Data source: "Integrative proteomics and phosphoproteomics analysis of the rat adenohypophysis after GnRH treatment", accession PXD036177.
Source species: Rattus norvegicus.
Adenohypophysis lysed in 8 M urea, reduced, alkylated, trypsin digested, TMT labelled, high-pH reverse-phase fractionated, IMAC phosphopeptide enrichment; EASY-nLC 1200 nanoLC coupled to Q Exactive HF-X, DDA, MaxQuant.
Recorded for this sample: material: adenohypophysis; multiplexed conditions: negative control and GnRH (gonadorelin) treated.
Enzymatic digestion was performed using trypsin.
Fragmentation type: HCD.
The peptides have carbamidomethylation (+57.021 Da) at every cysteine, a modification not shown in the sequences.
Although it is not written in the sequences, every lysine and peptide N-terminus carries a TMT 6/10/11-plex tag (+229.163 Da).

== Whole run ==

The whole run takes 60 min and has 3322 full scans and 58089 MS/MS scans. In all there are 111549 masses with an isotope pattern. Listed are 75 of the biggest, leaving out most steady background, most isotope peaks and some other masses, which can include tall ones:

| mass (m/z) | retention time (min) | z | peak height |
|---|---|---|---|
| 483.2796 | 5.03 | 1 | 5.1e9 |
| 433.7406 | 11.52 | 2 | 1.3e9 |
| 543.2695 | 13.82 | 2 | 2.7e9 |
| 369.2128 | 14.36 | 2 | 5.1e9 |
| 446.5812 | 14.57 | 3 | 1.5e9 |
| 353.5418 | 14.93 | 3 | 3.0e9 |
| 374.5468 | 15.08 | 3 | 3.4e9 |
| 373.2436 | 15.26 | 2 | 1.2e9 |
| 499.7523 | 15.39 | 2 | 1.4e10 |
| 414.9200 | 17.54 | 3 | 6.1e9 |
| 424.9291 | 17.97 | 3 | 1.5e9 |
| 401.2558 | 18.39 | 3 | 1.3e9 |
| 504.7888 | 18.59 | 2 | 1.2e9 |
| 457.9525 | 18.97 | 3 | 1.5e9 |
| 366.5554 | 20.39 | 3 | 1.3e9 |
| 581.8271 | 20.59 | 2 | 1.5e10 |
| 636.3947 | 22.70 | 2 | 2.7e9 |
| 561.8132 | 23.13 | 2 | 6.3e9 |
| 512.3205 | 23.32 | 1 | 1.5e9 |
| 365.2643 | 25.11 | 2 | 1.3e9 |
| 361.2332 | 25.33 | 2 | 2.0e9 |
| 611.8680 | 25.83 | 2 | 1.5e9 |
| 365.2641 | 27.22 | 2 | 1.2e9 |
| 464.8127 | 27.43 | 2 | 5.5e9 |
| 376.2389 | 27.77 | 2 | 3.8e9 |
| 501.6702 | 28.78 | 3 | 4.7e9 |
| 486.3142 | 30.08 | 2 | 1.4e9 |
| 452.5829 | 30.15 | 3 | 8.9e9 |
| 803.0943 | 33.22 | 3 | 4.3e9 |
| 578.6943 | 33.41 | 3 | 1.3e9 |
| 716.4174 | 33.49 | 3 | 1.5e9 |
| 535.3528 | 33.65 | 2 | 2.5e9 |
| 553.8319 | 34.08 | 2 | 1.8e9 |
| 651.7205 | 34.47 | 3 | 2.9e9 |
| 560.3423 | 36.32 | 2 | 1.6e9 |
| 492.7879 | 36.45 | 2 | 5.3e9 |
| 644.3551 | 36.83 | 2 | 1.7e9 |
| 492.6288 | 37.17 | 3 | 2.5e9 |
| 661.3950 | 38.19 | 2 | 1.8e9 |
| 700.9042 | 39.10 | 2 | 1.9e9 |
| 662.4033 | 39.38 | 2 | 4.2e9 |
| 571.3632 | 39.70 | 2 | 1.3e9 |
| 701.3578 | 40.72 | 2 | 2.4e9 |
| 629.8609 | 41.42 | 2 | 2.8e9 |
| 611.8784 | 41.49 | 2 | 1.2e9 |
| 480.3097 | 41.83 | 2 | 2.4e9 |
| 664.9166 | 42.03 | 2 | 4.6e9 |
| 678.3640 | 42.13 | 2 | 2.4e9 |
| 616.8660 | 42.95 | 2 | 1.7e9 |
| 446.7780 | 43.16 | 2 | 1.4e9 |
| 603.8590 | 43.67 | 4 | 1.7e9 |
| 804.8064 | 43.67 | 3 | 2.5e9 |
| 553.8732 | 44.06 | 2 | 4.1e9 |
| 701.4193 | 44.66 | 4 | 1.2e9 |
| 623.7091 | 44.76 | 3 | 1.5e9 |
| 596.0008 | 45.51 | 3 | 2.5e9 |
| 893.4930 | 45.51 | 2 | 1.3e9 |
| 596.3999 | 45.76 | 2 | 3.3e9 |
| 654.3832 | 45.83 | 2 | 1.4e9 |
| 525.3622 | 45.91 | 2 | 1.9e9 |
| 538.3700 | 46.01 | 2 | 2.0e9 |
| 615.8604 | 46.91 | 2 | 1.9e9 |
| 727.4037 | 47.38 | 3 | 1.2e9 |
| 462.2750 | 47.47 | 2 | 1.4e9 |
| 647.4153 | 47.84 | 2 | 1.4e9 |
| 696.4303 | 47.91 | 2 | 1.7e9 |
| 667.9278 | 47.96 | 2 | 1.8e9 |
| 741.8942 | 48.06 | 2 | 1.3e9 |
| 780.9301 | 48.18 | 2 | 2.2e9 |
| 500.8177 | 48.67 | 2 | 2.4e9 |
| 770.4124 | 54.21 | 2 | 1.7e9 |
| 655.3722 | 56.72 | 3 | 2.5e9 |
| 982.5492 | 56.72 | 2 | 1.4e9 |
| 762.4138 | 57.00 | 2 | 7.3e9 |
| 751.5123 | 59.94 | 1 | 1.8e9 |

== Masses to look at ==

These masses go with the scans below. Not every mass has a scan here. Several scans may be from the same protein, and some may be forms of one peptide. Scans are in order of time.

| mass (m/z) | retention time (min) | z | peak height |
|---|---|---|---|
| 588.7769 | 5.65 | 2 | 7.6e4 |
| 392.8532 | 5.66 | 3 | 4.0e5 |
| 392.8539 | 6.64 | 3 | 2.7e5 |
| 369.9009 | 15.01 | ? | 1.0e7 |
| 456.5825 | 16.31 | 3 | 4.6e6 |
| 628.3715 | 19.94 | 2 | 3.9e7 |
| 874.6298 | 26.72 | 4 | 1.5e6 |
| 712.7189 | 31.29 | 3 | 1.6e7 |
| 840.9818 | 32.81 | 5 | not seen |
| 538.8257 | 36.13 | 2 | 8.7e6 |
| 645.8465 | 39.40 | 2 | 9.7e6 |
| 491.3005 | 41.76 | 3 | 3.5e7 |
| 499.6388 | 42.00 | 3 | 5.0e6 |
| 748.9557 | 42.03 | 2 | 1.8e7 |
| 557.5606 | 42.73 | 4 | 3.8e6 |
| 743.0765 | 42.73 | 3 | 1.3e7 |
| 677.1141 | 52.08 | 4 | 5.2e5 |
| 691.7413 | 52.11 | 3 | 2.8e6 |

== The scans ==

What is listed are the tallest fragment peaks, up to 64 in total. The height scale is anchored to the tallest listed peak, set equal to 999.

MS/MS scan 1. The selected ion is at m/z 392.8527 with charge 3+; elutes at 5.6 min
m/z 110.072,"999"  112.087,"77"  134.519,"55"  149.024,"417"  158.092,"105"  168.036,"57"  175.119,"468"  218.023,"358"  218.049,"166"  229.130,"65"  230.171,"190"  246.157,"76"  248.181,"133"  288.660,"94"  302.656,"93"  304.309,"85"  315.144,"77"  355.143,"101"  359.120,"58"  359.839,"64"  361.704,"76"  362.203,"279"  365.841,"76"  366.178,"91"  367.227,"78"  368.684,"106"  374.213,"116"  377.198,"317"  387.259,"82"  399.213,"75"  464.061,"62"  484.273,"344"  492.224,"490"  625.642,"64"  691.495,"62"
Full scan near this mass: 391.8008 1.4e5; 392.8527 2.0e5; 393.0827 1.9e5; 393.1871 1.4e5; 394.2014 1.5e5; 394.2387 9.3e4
Ranked matches:
1) M(ox)GNHDMAR - 98%
Protein: Integrator complex subunit 7 (Ints7, A0ABK0LTG8)
Marked peaks:
* 110.072 = H immonium
* 112.087 = R-17 immonium
* 158.092 = y_1-17
* 175.119 = y_1
* 229.130 = y_2-17
* 230.171 = whole tag
* 246.157 = y_2
* 315.144 = y_5^2+
* 484.273 = b_3-64
* 492.224 = y_4

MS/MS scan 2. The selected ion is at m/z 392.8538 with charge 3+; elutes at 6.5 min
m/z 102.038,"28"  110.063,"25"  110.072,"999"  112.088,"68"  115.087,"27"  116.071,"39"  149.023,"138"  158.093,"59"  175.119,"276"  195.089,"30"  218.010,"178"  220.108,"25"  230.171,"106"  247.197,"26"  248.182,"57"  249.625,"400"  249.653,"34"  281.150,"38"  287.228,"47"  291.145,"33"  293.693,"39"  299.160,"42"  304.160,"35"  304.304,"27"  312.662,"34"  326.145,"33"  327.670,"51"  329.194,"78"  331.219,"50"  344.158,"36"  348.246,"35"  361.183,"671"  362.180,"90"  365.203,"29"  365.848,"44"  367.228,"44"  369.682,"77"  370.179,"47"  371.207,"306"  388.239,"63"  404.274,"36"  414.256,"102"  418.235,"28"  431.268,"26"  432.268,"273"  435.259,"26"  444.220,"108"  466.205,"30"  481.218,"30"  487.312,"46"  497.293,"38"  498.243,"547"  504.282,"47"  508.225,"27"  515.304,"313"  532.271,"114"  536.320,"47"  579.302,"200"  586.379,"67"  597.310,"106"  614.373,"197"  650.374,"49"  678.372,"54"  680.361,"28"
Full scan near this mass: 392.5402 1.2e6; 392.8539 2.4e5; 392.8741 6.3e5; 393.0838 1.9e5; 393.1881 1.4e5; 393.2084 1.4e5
Ranked matches:
1) MGNHDM(ox)AR - 95%
Protein: Integrator complex subunit 7 (Ints7, A0ABK0LTG8)
Marked peaks:
* 110.072 = H immonium
* 112.088 = R-17 immonium
* 158.093 = y_1-17
* 175.119 = y_1
* 230.171 = whole tag
* 329.194 = y_3-64
* 418.235 = b_2
* 444.220 = y_4-64
* 466.205 = b_6^2+
* 504.282 = a_3
* 508.225 = y_4
* 532.271 = b_3

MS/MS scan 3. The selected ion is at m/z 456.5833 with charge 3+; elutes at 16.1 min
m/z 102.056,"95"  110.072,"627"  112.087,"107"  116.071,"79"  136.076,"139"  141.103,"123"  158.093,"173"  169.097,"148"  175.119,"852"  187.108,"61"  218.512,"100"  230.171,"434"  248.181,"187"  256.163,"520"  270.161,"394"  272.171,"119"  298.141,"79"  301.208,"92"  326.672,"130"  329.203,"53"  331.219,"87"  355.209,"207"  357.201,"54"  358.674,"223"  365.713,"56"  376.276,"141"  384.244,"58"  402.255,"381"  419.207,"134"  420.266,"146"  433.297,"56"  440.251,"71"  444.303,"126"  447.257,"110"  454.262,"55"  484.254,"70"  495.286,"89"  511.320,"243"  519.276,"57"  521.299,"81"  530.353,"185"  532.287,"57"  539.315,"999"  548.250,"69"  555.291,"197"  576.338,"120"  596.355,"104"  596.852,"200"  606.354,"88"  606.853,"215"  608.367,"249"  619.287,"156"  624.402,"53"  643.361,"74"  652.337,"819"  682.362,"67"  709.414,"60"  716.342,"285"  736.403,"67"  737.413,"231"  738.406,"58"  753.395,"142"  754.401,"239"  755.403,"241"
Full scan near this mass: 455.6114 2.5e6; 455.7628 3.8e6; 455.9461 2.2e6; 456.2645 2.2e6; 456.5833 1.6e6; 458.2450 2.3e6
Ranked matches:
1) ATHLPAEPM(ox)R - 99%
Protein: Ubiquitin carboxyl-terminal hydrolase 47 (Usp47, A0A8I6A571)
Marked peaks:
* 102.056 = E immonium
* 110.072 = H immonium
* 112.087 = R-17 immonium
* 158.093 = y_1-17
* 175.119 = y_1
* 230.171 = whole tag
* 270.161 = b_3^2+
* 298.141 = int(PAE)
* 301.208 = b_1
* 355.209 = y_3-64
* 358.674 = y_6^2+
* 384.244 = b_2-18
* 402.255 = b_2
* 419.207 = y_3
* 484.254 = y_4-64
* 511.320 = a_3
* 521.299 = b_3-18
* 539.315 = b_3
* 548.250 = y_4
* 555.291 = y_5-64
* 619.287 = y_5
* 652.337 = y_6-64
* 716.342 = y_6

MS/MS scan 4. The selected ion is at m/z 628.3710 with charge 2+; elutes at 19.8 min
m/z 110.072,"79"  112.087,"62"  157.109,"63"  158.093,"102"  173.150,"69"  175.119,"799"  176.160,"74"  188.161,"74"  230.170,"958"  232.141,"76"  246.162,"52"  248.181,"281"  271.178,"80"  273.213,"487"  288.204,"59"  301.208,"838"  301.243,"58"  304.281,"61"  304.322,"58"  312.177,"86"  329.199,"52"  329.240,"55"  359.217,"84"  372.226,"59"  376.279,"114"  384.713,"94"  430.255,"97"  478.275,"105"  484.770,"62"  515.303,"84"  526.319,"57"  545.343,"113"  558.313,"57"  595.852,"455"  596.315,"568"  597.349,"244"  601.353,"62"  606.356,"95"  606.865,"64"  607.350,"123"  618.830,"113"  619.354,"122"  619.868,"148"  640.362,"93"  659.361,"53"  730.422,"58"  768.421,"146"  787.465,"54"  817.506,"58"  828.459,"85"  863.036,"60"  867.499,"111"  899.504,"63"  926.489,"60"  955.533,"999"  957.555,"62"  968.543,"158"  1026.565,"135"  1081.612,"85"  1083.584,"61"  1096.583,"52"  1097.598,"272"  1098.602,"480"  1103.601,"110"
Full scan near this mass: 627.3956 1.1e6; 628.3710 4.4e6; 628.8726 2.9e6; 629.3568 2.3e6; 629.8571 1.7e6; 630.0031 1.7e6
Ranked matches:
1) APQNQVTLR - 99%
Protein: Laminin subunit alpha 3 (Lama3, A0A1B0GWM3)
Marked peaks:
* 112.087 = R-17 immonium
* 157.109 = y_1-18
* 158.093 = y_1-17
* 175.119 = y_1
* 230.170 = whole tag
* 271.178 = y_2-17
* 273.213 = a_1
* 288.204 = y_2
* 301.208 = b_1
* 372.226 = y_3-17
* 478.275 = y_8^2+
* 526.319 = b_3
* 640.362 = b_4
* 730.422 = y_6
* 768.421 = b_5
* 955.533 = y_8
* 968.543 = b_7

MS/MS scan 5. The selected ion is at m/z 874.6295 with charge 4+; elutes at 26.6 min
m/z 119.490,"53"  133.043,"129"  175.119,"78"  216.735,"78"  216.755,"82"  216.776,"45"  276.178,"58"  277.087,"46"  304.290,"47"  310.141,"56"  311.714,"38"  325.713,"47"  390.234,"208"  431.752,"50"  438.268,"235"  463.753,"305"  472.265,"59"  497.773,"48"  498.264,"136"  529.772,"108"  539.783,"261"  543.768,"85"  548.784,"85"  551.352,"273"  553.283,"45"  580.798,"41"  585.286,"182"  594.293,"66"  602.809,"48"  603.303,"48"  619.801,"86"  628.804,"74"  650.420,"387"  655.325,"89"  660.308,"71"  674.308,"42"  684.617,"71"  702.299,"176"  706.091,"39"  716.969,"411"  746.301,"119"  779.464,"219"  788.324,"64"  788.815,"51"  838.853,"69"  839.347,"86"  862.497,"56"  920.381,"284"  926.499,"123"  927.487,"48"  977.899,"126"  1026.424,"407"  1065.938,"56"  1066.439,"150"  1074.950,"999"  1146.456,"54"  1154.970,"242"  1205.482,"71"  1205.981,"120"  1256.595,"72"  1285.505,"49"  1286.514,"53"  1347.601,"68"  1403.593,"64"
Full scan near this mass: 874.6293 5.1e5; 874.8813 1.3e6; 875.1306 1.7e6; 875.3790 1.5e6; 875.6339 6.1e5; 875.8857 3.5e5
Ranked matches:
1) AHLVEM(ox)CTCPPDYTGDSCQGCRPGYYR - 99%
Protein: Laminin subunit alpha 3 (Lama3, A0A1B0GWM3)
Marked peaks:
* 133.043 = C(cam) immonium
* 175.119 = y_1
* 276.178 = b_3^2+
* 277.087 = int(EM(ox))
* 310.141 = int(PPD)
* 325.713 = b_4^2+
* 390.234 = b_5^2+
* 438.268 = b_2
* 463.753 = b_6^2+
* 543.768 = b_7^2+
* 551.352 = b_3
* 585.286 = b_8-18^2+
* 594.293 = b_8^2+
* 650.420 = b_4
* 655.325 = y_5
* 674.308 = b_9^2+
* 684.617 = y_17^3+
* 702.299 = y_11^2+
* 716.969 = y_18^3+
* 779.464 = b_5
* 788.324 = y_13^2+
* 838.853 = y_14^2+
* 862.497 = b_6-64
* 920.381 = y_15^2+
* 926.499 = b_6
* 977.899 = y_16^2+
* 1026.424 = y_17^2+
* 1065.938 = y_18-18^2+
* 1066.439 = y_18-17^2+
* 1074.950 = y_18^2+
* 1146.456 = y_19-17^2+
* 1154.970 = y_19^2+
* 1205.482 = y_20^2+
* 1205.981 = y_20^2+ M+1
* 1285.505 = y_21^2+
* 1347.601 = b_9
* 1403.593 = y_11

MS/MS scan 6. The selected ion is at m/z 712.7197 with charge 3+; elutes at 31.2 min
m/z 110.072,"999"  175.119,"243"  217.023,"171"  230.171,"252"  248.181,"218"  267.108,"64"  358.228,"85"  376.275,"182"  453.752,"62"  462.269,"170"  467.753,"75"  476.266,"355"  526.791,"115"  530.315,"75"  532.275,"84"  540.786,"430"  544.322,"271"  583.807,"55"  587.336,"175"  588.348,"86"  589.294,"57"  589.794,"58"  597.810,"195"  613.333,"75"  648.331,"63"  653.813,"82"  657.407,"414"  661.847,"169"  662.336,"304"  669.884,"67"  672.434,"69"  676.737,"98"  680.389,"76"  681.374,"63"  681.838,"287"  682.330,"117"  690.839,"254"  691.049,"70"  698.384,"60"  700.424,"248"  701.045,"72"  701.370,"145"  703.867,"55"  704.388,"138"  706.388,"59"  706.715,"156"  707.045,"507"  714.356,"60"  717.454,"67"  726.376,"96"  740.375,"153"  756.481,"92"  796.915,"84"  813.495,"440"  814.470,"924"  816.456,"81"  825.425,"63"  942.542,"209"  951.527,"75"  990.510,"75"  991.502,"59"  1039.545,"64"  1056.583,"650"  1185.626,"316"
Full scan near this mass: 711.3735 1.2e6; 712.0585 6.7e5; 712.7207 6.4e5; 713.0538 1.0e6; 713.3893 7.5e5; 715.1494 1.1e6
Ranked matches:
1) QATGLNHENEGVLGAIQR - 99%
Protein: Laminin subunit alpha 3 (Lama3, A0A1B0GWM3)
Marked peaks:
* 110.072 = H immonium
* 175.119 = y_1
* 230.171 = whole tag
* 267.108 = int(HE)
* 358.228 = b_1
* 467.753 = b_7-17^2+
* 476.266 = b_7^2+
* 530.315 = b_3
* 532.275 = b_8-17^2+
* 540.786 = b_8^2+
* 544.322 = y_5
* 587.336 = b_4
* 589.294 = b_9-17^2+
* 589.794 = b_9-17^2+ M+1
* 597.810 = b_9^2+
* 653.813 = b_10-17^2+
* 657.407 = y_6
* 661.847 = y_12^2+
* 662.336 = b_10^2+
* 681.838 = b_11-18^2+
* 682.330 = b_11-17^2+
* 690.839 = b_11^2+
* 700.424 = b_5
* 706.715 = prec-18^3+
* 707.045 = prec-17^3+
* 740.375 = b_12^2+
* 756.481 = y_7
* 796.915 = b_13^2+
* 813.495 = y_8
* 814.470 = b_6
* 825.425 = b_14^2+
* 942.542 = y_9
* 951.527 = b_7
* 1039.545 = y_10-17
* 1056.583 = y_10
* 1185.626 = y_11

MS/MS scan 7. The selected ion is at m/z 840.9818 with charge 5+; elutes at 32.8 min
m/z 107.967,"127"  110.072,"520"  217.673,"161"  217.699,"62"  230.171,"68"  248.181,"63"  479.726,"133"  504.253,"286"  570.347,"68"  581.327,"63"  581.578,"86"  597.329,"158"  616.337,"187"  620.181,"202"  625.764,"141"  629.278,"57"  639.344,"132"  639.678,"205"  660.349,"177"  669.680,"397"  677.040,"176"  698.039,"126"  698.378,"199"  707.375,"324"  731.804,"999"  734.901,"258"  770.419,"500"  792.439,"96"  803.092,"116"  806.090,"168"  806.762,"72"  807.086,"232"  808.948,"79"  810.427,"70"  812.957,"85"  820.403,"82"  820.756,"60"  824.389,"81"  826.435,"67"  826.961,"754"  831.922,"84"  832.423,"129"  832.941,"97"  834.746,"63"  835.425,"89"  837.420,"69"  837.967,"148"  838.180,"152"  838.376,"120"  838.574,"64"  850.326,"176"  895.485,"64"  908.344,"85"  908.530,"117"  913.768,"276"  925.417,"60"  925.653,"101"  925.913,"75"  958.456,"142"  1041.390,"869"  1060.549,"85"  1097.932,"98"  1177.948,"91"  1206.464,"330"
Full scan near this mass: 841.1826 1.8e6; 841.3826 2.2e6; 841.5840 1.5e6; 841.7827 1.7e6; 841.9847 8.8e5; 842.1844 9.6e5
Ranked matches:
1) GYFRPHGVPVEALHGCIPCSCDPDRADECDQGSGR - 90%
Protein: Laminin subunit alpha 3 (Lama3, A0A1B0GWM3)
Marked peaks:
* 110.072 = H immonium
* 230.171 = whole tag
* 504.253 = y_5
* 597.329 = b_3
* 616.337 = b_15^3+
* 620.181 = int(PCSCD)
* 625.764 = y_11^2+
* 669.680 = b_16^3+
* 707.375 = b_17^3+
* 731.804 = y_13^2+
* 734.901 = b_11^2+
* 770.419 = b_12^2+
* 826.961 = b_13^2+
* 850.326 = y_22^3+
* 895.485 = b_14^2+
* 913.768 = b_22^3+
* 1041.390 = y_18^2+
* 1097.932 = y_19^2+
* 1177.948 = y_20^2+
* 1206.464 = y_21^2+

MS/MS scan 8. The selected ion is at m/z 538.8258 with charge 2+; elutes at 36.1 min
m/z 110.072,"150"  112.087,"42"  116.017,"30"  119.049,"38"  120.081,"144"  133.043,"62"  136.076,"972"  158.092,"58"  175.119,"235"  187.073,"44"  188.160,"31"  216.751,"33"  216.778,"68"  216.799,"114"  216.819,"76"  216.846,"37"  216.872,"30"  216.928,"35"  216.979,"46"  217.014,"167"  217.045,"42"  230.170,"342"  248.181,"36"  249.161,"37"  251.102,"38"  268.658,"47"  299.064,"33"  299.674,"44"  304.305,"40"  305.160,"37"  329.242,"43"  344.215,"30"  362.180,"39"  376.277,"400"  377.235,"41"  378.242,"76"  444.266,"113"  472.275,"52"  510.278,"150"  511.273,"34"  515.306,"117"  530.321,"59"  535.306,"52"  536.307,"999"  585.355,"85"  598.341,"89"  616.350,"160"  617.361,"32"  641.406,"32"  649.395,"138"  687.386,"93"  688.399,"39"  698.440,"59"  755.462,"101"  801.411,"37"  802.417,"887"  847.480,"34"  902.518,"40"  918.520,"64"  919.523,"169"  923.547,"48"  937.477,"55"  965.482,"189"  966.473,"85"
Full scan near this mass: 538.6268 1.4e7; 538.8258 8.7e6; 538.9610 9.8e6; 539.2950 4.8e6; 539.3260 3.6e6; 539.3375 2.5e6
Ranked matches:
1) NQLLGFR - 90%
Protein: Laminin subunit alpha 3 (Lama3, A0A1B0GWM3)
Marked peaks:
* 112.087 = R-17 immonium
* 120.081 = F immonium
* 158.092 = y_1-17
* 175.119 = y_1
* 230.170 = whole tag
* 305.160 = y_2-17
* 344.215 = b_1
* 362.180 = y_3-17
* 472.275 = b_2
* 585.355 = b_3
* 698.440 = b_4
* 755.462 = b_5
Likely interfering peptide: VDATADYICK (3+), giving y_1 376.277, b_2 444.266, b_3 515.306, y_2 536.307, b_4 616.350, y_3 649.395, b_5 687.386, b_6 802.417, b_7 965.482

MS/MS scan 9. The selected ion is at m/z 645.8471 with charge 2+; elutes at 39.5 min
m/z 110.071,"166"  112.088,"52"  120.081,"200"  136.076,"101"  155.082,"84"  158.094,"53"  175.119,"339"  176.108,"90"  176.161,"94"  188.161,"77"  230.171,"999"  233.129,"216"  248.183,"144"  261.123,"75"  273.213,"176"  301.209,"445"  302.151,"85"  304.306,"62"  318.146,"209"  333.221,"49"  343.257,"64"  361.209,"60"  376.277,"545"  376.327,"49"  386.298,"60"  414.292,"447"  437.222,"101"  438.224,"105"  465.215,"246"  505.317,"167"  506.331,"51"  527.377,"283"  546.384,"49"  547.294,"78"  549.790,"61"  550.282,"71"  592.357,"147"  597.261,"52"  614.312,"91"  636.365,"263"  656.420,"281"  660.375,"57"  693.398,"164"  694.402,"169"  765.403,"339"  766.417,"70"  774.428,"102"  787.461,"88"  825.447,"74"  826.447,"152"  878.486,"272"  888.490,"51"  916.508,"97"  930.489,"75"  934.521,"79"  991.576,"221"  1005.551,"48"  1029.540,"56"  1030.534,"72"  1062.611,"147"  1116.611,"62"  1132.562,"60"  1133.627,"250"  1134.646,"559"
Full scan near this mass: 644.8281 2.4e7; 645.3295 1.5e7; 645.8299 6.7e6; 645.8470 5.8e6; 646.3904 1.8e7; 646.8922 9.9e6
Ranked matches:
1) MWINVNER - 55%
2) something else - 45%
Protein: Laminin subunit alpha 3 (Lama3, A0A1B0GWM3), if the peptide is right
Marked peaks:
* 112.088 = R-17 immonium
* 158.094 = y_1-17
* 175.119 = y_1
* 230.171 = whole tag
* 333.221 = a_1
* 361.209 = b_1
* 547.294 = b_2
* 660.375 = b_3
* 774.428 = b_4
* 930.489 = y_7

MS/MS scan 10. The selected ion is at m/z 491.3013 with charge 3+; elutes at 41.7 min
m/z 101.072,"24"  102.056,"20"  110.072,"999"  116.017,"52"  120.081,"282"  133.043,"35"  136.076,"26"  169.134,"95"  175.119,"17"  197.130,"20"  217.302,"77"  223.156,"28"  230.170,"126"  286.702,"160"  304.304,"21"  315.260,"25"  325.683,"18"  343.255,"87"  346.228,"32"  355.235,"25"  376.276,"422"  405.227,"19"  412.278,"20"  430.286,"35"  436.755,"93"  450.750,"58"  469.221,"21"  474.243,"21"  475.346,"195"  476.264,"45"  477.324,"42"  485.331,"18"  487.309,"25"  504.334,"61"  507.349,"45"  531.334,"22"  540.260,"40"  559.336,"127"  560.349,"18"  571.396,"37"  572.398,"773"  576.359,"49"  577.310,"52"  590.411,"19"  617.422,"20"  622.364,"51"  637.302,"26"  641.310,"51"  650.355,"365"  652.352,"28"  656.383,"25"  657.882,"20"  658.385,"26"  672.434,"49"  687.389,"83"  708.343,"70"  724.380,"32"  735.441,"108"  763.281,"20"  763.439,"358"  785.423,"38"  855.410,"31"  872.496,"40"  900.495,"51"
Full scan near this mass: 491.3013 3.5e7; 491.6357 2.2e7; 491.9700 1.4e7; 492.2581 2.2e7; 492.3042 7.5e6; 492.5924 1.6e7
Ranked matches:
1) LFCLHPVK - 99%
Protein: Ubiquitin carboxyl-terminal hydrolase 47 (Usp47, A0A8I6A571)
Marked peaks:
* 110.072 = H immonium
* 120.081 = F immonium
* 133.043 = C(cam) immonium
* 169.134 = int(PV-28)
* 197.130 = int(PV)
* 230.170 = whole tag
* 286.702 = y_3^2+
* 315.260 = a_1
* 343.255 = b_1
* 355.235 = y_4^2+
* 376.276 = y_1
* 450.750 = b_5^2+
* 475.346 = y_2
* 572.398 = y_3
* 622.364 = a_3
* 650.355 = b_3
* 735.441 = a_4
* 763.439 = b_4
* 900.495 = b_5

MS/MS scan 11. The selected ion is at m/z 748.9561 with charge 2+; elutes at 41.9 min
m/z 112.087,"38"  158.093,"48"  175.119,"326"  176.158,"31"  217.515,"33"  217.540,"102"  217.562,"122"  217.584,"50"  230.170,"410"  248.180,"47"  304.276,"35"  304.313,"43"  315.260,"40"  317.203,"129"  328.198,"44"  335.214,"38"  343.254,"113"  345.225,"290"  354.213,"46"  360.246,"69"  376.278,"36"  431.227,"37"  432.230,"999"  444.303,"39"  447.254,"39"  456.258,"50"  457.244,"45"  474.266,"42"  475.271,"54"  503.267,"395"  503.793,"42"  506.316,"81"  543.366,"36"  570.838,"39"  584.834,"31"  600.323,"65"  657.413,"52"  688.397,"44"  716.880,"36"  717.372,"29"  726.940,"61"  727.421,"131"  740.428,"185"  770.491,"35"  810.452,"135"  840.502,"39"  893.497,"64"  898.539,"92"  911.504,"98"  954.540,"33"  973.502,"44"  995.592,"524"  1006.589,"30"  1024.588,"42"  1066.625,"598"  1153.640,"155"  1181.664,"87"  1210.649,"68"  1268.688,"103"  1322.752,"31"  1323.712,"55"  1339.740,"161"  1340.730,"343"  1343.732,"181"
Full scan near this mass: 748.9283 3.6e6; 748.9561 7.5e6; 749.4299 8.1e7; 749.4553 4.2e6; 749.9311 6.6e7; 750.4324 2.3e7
Ranked matches:
1) ITVNLPASTPVR - 90%
Protein: Ubiquitin carboxyl-terminal hydrolase 47 (Usp47, A0A8I6A571)
Marked peaks:
* 112.087 = R-17 immonium
* 158.093 = y_1-17
* 175.119 = y_1
* 230.170 = whole tag
* 315.260 = a_1
* 343.254 = b_1
* 354.213 = y_3-17
* 444.303 = b_2
* 543.366 = b_3
* 657.413 = b_4
* 727.421 = y_7
* 770.491 = b_5
* 840.502 = y_8
* 954.540 = y_9

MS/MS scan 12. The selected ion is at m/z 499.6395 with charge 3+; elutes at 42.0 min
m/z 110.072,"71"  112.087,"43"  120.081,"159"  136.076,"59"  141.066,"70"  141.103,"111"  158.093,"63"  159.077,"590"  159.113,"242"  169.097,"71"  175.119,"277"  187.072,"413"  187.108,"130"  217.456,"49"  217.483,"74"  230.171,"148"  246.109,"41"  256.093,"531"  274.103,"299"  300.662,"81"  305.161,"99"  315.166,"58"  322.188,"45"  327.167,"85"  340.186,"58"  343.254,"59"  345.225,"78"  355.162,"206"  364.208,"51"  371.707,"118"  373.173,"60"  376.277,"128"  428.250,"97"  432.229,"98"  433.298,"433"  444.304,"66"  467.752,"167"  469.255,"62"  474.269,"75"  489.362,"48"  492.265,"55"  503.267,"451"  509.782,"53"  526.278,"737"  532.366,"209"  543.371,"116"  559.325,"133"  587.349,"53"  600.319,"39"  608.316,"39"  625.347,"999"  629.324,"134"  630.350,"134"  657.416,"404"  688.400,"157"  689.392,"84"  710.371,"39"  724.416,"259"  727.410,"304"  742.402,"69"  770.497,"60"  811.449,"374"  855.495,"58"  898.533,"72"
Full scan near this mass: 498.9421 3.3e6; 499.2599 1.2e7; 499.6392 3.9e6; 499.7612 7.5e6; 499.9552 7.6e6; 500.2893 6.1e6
The same neutral mass as scan 11, at another charge and at about the same time. Recurring here: scan 11's b_1, b_2, b_3, b_4, b_5, y_1 and y_7.
Ranked matches:
1) ITVNLPASTPVR - 99%
Protein: Ubiquitin carboxyl-terminal hydrolase 47 (Usp47, A0A8I6A571)
Marked peaks:
* 112.087 = R-17 immonium
* 158.093 = y_1-17
* 175.119 = y_1
* 230.171 = whole tag
* 343.254 = b_1
* 364.208 = y_7^2+
* 444.304 = b_2
* 469.255 = y_9-17^2+
* 543.371 = b_3
* 559.325 = y_5
* 630.350 = y_6
* 657.416 = b_4
* 727.410 = y_7
* 770.497 = b_5

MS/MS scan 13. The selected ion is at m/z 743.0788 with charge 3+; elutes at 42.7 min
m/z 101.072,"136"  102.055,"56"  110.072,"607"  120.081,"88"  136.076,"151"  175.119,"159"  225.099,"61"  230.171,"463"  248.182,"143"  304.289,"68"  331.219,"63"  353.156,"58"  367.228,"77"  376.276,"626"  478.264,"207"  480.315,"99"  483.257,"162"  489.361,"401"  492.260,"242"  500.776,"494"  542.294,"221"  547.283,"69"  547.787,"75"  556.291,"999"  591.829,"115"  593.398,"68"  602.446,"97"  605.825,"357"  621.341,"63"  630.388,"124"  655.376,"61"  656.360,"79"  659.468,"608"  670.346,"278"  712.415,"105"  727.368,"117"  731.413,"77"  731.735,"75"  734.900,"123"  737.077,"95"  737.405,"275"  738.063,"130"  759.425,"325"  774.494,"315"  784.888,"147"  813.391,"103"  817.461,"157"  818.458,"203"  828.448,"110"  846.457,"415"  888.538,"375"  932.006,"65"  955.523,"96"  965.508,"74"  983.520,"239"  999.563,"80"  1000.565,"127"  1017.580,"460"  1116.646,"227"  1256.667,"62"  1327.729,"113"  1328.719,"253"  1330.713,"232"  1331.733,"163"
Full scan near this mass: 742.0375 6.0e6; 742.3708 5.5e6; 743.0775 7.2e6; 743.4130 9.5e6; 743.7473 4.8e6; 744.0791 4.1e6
Ranked matches:
1) TWLESHQVENN(deam)GLLK - 99%
Protein: Laminin subunit alpha 3 (Lama3, A0A1B0GWM3)
Marked peaks:
* 101.072 = Q immonium
* 102.055 = E immonium
* 110.072 = H immonium
* 225.099 = int(SH)
* 230.171 = whole tag
* 331.219 = b_1
* 353.156 = int(SHQ)
* 376.276 = y_1
* 483.257 = b_6-18^2+
* 489.361 = y_2
* 492.260 = b_6^2+
* 500.776 = y_7-17^2+
* 547.283 = b_7-18^2+
* 547.787 = b_7-18^2+ M+1
* 556.291 = b_7^2+
* 602.446 = y_3
* 605.825 = b_8^2+
* 630.388 = b_3
* 659.468 = y_4
* 670.346 = b_9^2+
* 727.368 = b_10^2+
* 734.900 = y_11^2+
* 737.077 = prec-18^3+
* 737.405 = prec-17^3+
* 759.425 = b_4
* 774.494 = y_5
* 784.888 = b_11^2+
* 813.391 = b_12^2+
* 818.458 = a_5
* 828.448 = b_5-18
* 846.457 = b_5
* 888.538 = y_6
* 955.523 = a_6
* 965.508 = b_6-18
* 983.520 = b_6
* 999.563 = y_7-18
* 1017.580 = y_7
* 1116.646 = y_8

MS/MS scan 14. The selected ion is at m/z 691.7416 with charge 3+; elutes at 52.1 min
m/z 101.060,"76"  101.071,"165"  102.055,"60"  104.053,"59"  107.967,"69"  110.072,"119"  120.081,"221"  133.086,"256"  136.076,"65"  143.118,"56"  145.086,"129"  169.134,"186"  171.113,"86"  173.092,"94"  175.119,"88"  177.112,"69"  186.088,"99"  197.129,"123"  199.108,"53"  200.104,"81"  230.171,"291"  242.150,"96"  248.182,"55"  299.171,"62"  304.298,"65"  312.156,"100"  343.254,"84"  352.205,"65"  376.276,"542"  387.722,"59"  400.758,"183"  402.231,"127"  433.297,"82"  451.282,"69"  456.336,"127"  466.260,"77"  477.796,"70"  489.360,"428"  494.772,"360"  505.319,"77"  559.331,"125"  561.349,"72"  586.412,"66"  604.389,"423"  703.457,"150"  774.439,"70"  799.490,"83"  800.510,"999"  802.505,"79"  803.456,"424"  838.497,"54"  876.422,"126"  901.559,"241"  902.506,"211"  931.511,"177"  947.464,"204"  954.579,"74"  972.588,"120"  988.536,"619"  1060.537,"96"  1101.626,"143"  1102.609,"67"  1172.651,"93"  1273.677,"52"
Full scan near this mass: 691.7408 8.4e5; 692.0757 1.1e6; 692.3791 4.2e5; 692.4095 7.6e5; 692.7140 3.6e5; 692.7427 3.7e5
Ranked matches:
1) ISEMIQGLATPVDLK - 99%
Protein: Integrator complex subunit 7 (Ints7, A0ABK0LTG8)
Marked peaks:
* 101.071 = Q immonium
* 102.055 = E immonium
* 104.053 = M immonium
* 143.118 = int(GL-28)
* 169.134 = int(PV-28)
* 171.113 = int(GL)
* 173.092 = int(AT)
* 186.088 = int(QG)
* 197.129 = int(PV)
* 199.108 = int(TP)
* 230.171 = whole tag
* 242.150 = int(IQ)
* 299.171 = int(IQG)
* 312.156 = int(PVD)
* 343.254 = b_1
* 376.276 = y_1
* 400.758 = y_5^2+
* 451.282 = y_6^2+
* 477.796 = y_7-18^2+
* 489.360 = y_2
* 559.331 = b_3
* 604.389 = y_3
* 703.457 = y_4
* 800.510 = y_5
* 803.456 = b_5
* 901.559 = y_6
* 931.511 = b_6
* 954.579 = y_7-18
* 972.588 = y_7
* 988.536 = b_7
* 1101.626 = b_8
* 1172.651 = b_9

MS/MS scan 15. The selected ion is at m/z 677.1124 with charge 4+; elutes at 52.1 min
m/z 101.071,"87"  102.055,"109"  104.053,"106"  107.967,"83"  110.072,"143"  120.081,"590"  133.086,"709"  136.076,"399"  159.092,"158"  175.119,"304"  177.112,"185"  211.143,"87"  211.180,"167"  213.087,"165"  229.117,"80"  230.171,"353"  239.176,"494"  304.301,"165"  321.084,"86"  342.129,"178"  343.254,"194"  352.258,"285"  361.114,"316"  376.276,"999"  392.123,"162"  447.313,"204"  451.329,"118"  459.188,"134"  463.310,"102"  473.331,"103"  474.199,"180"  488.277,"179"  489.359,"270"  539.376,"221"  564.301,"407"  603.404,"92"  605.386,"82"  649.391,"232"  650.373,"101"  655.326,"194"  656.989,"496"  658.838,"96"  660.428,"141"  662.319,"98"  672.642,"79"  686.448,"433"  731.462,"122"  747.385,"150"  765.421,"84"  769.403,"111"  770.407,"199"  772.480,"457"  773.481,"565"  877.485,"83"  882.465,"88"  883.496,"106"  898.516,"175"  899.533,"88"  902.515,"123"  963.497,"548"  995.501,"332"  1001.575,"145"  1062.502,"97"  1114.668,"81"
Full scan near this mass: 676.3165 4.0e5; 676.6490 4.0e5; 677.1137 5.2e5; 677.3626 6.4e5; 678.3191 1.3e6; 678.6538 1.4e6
Ranked matches:
1) IPVFPDYTLNPEDPM(ox)AGNIK - 99%
Protein: Laminin subunit alpha 3 (Lama3, A0A1B0GWM3)
Marked peaks:
* 102.055 = E immonium
* 104.053 = M immonium
* 120.081 = F immonium
* 136.076 = Y immonium
* 230.171 = whole tag
* 342.129 = int(PED)
* 343.254 = b_1
* 376.276 = y_1
* 488.277 = y_7^2+
* 489.359 = y_2
* 539.376 = b_3
* 603.404 = y_3
* 658.838 = y_10^2+
* 660.428 = y_4
* 686.448 = b_4
* 731.462 = y_5
* 898.516 = b_6

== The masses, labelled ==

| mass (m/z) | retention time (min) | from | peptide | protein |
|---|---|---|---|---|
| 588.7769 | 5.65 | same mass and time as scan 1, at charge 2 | M(ox)GNHDMAR | Ints7 |
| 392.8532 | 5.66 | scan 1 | M(ox)GNHDMAR | Ints7 |
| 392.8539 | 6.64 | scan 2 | MGNHDM(ox)AR | Ints7 |
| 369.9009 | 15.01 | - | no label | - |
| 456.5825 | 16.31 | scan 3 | ATHLPAEPM(ox)R | Usp47 |
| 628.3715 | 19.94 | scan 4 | APQNQVTLR | Lama3 |
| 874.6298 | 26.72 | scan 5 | AHLVEM(ox)CTCPPDYTGDSCQGCRPGYYR | Lama3 |
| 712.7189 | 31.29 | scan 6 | QATGLNHENEGVLGAIQR | Lama3 |
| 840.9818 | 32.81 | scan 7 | GYFRPHGVPVEALHGCIPCSCDPDRADECDQGSGR | Lama3 |
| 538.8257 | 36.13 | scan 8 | NQLLGFR | Lama3 |
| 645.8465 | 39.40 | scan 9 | MWINVNER (uncertain) | Lama3, if the peptide is right |
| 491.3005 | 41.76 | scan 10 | LFCLHPVK | Usp47 |
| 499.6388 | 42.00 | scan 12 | ITVNLPASTPVR | Usp47 |
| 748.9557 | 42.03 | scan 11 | ITVNLPASTPVR | Usp47 |
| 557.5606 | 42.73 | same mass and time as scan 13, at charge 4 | TWLESHQVENN(deam)GLLK | Lama3 |
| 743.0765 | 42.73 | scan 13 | TWLESHQVENN(deam)GLLK | Lama3 |
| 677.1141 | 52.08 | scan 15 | IPVFPDYTLNPEDPM(ox)AGNIK | Lama3 |
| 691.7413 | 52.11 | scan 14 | ISEMIQGLATPVDLK | Ints7 |

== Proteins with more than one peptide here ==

- Scans 1, 2 and 14: 2 peptides of Integrator complex subunit 7 (Ints7, A0ABK0LTG8). These scans cover residues 188-202 and 544-551 of its 975 residues.
- Scans 3, 10, 11 and 12: 3 peptides of Ubiquitin carboxyl-terminal hydrolase 47 (Usp47, A0A8I6A571). These scans cover residues 60-71, 631-638 and 772-781 of its 1395 residues.
- Scans 4, 5, 6, 7, 8, 13 and 15: 7 peptides of Laminin subunit alpha 3 (Lama3, A0A1B0GWM3). These scans cover residues 404-438, 466-485, 1109-1117, 1647-1673, 1871-1877, 2007-2021 and 2050-2067 of its 3333 residues. Scan 9 may belong here too.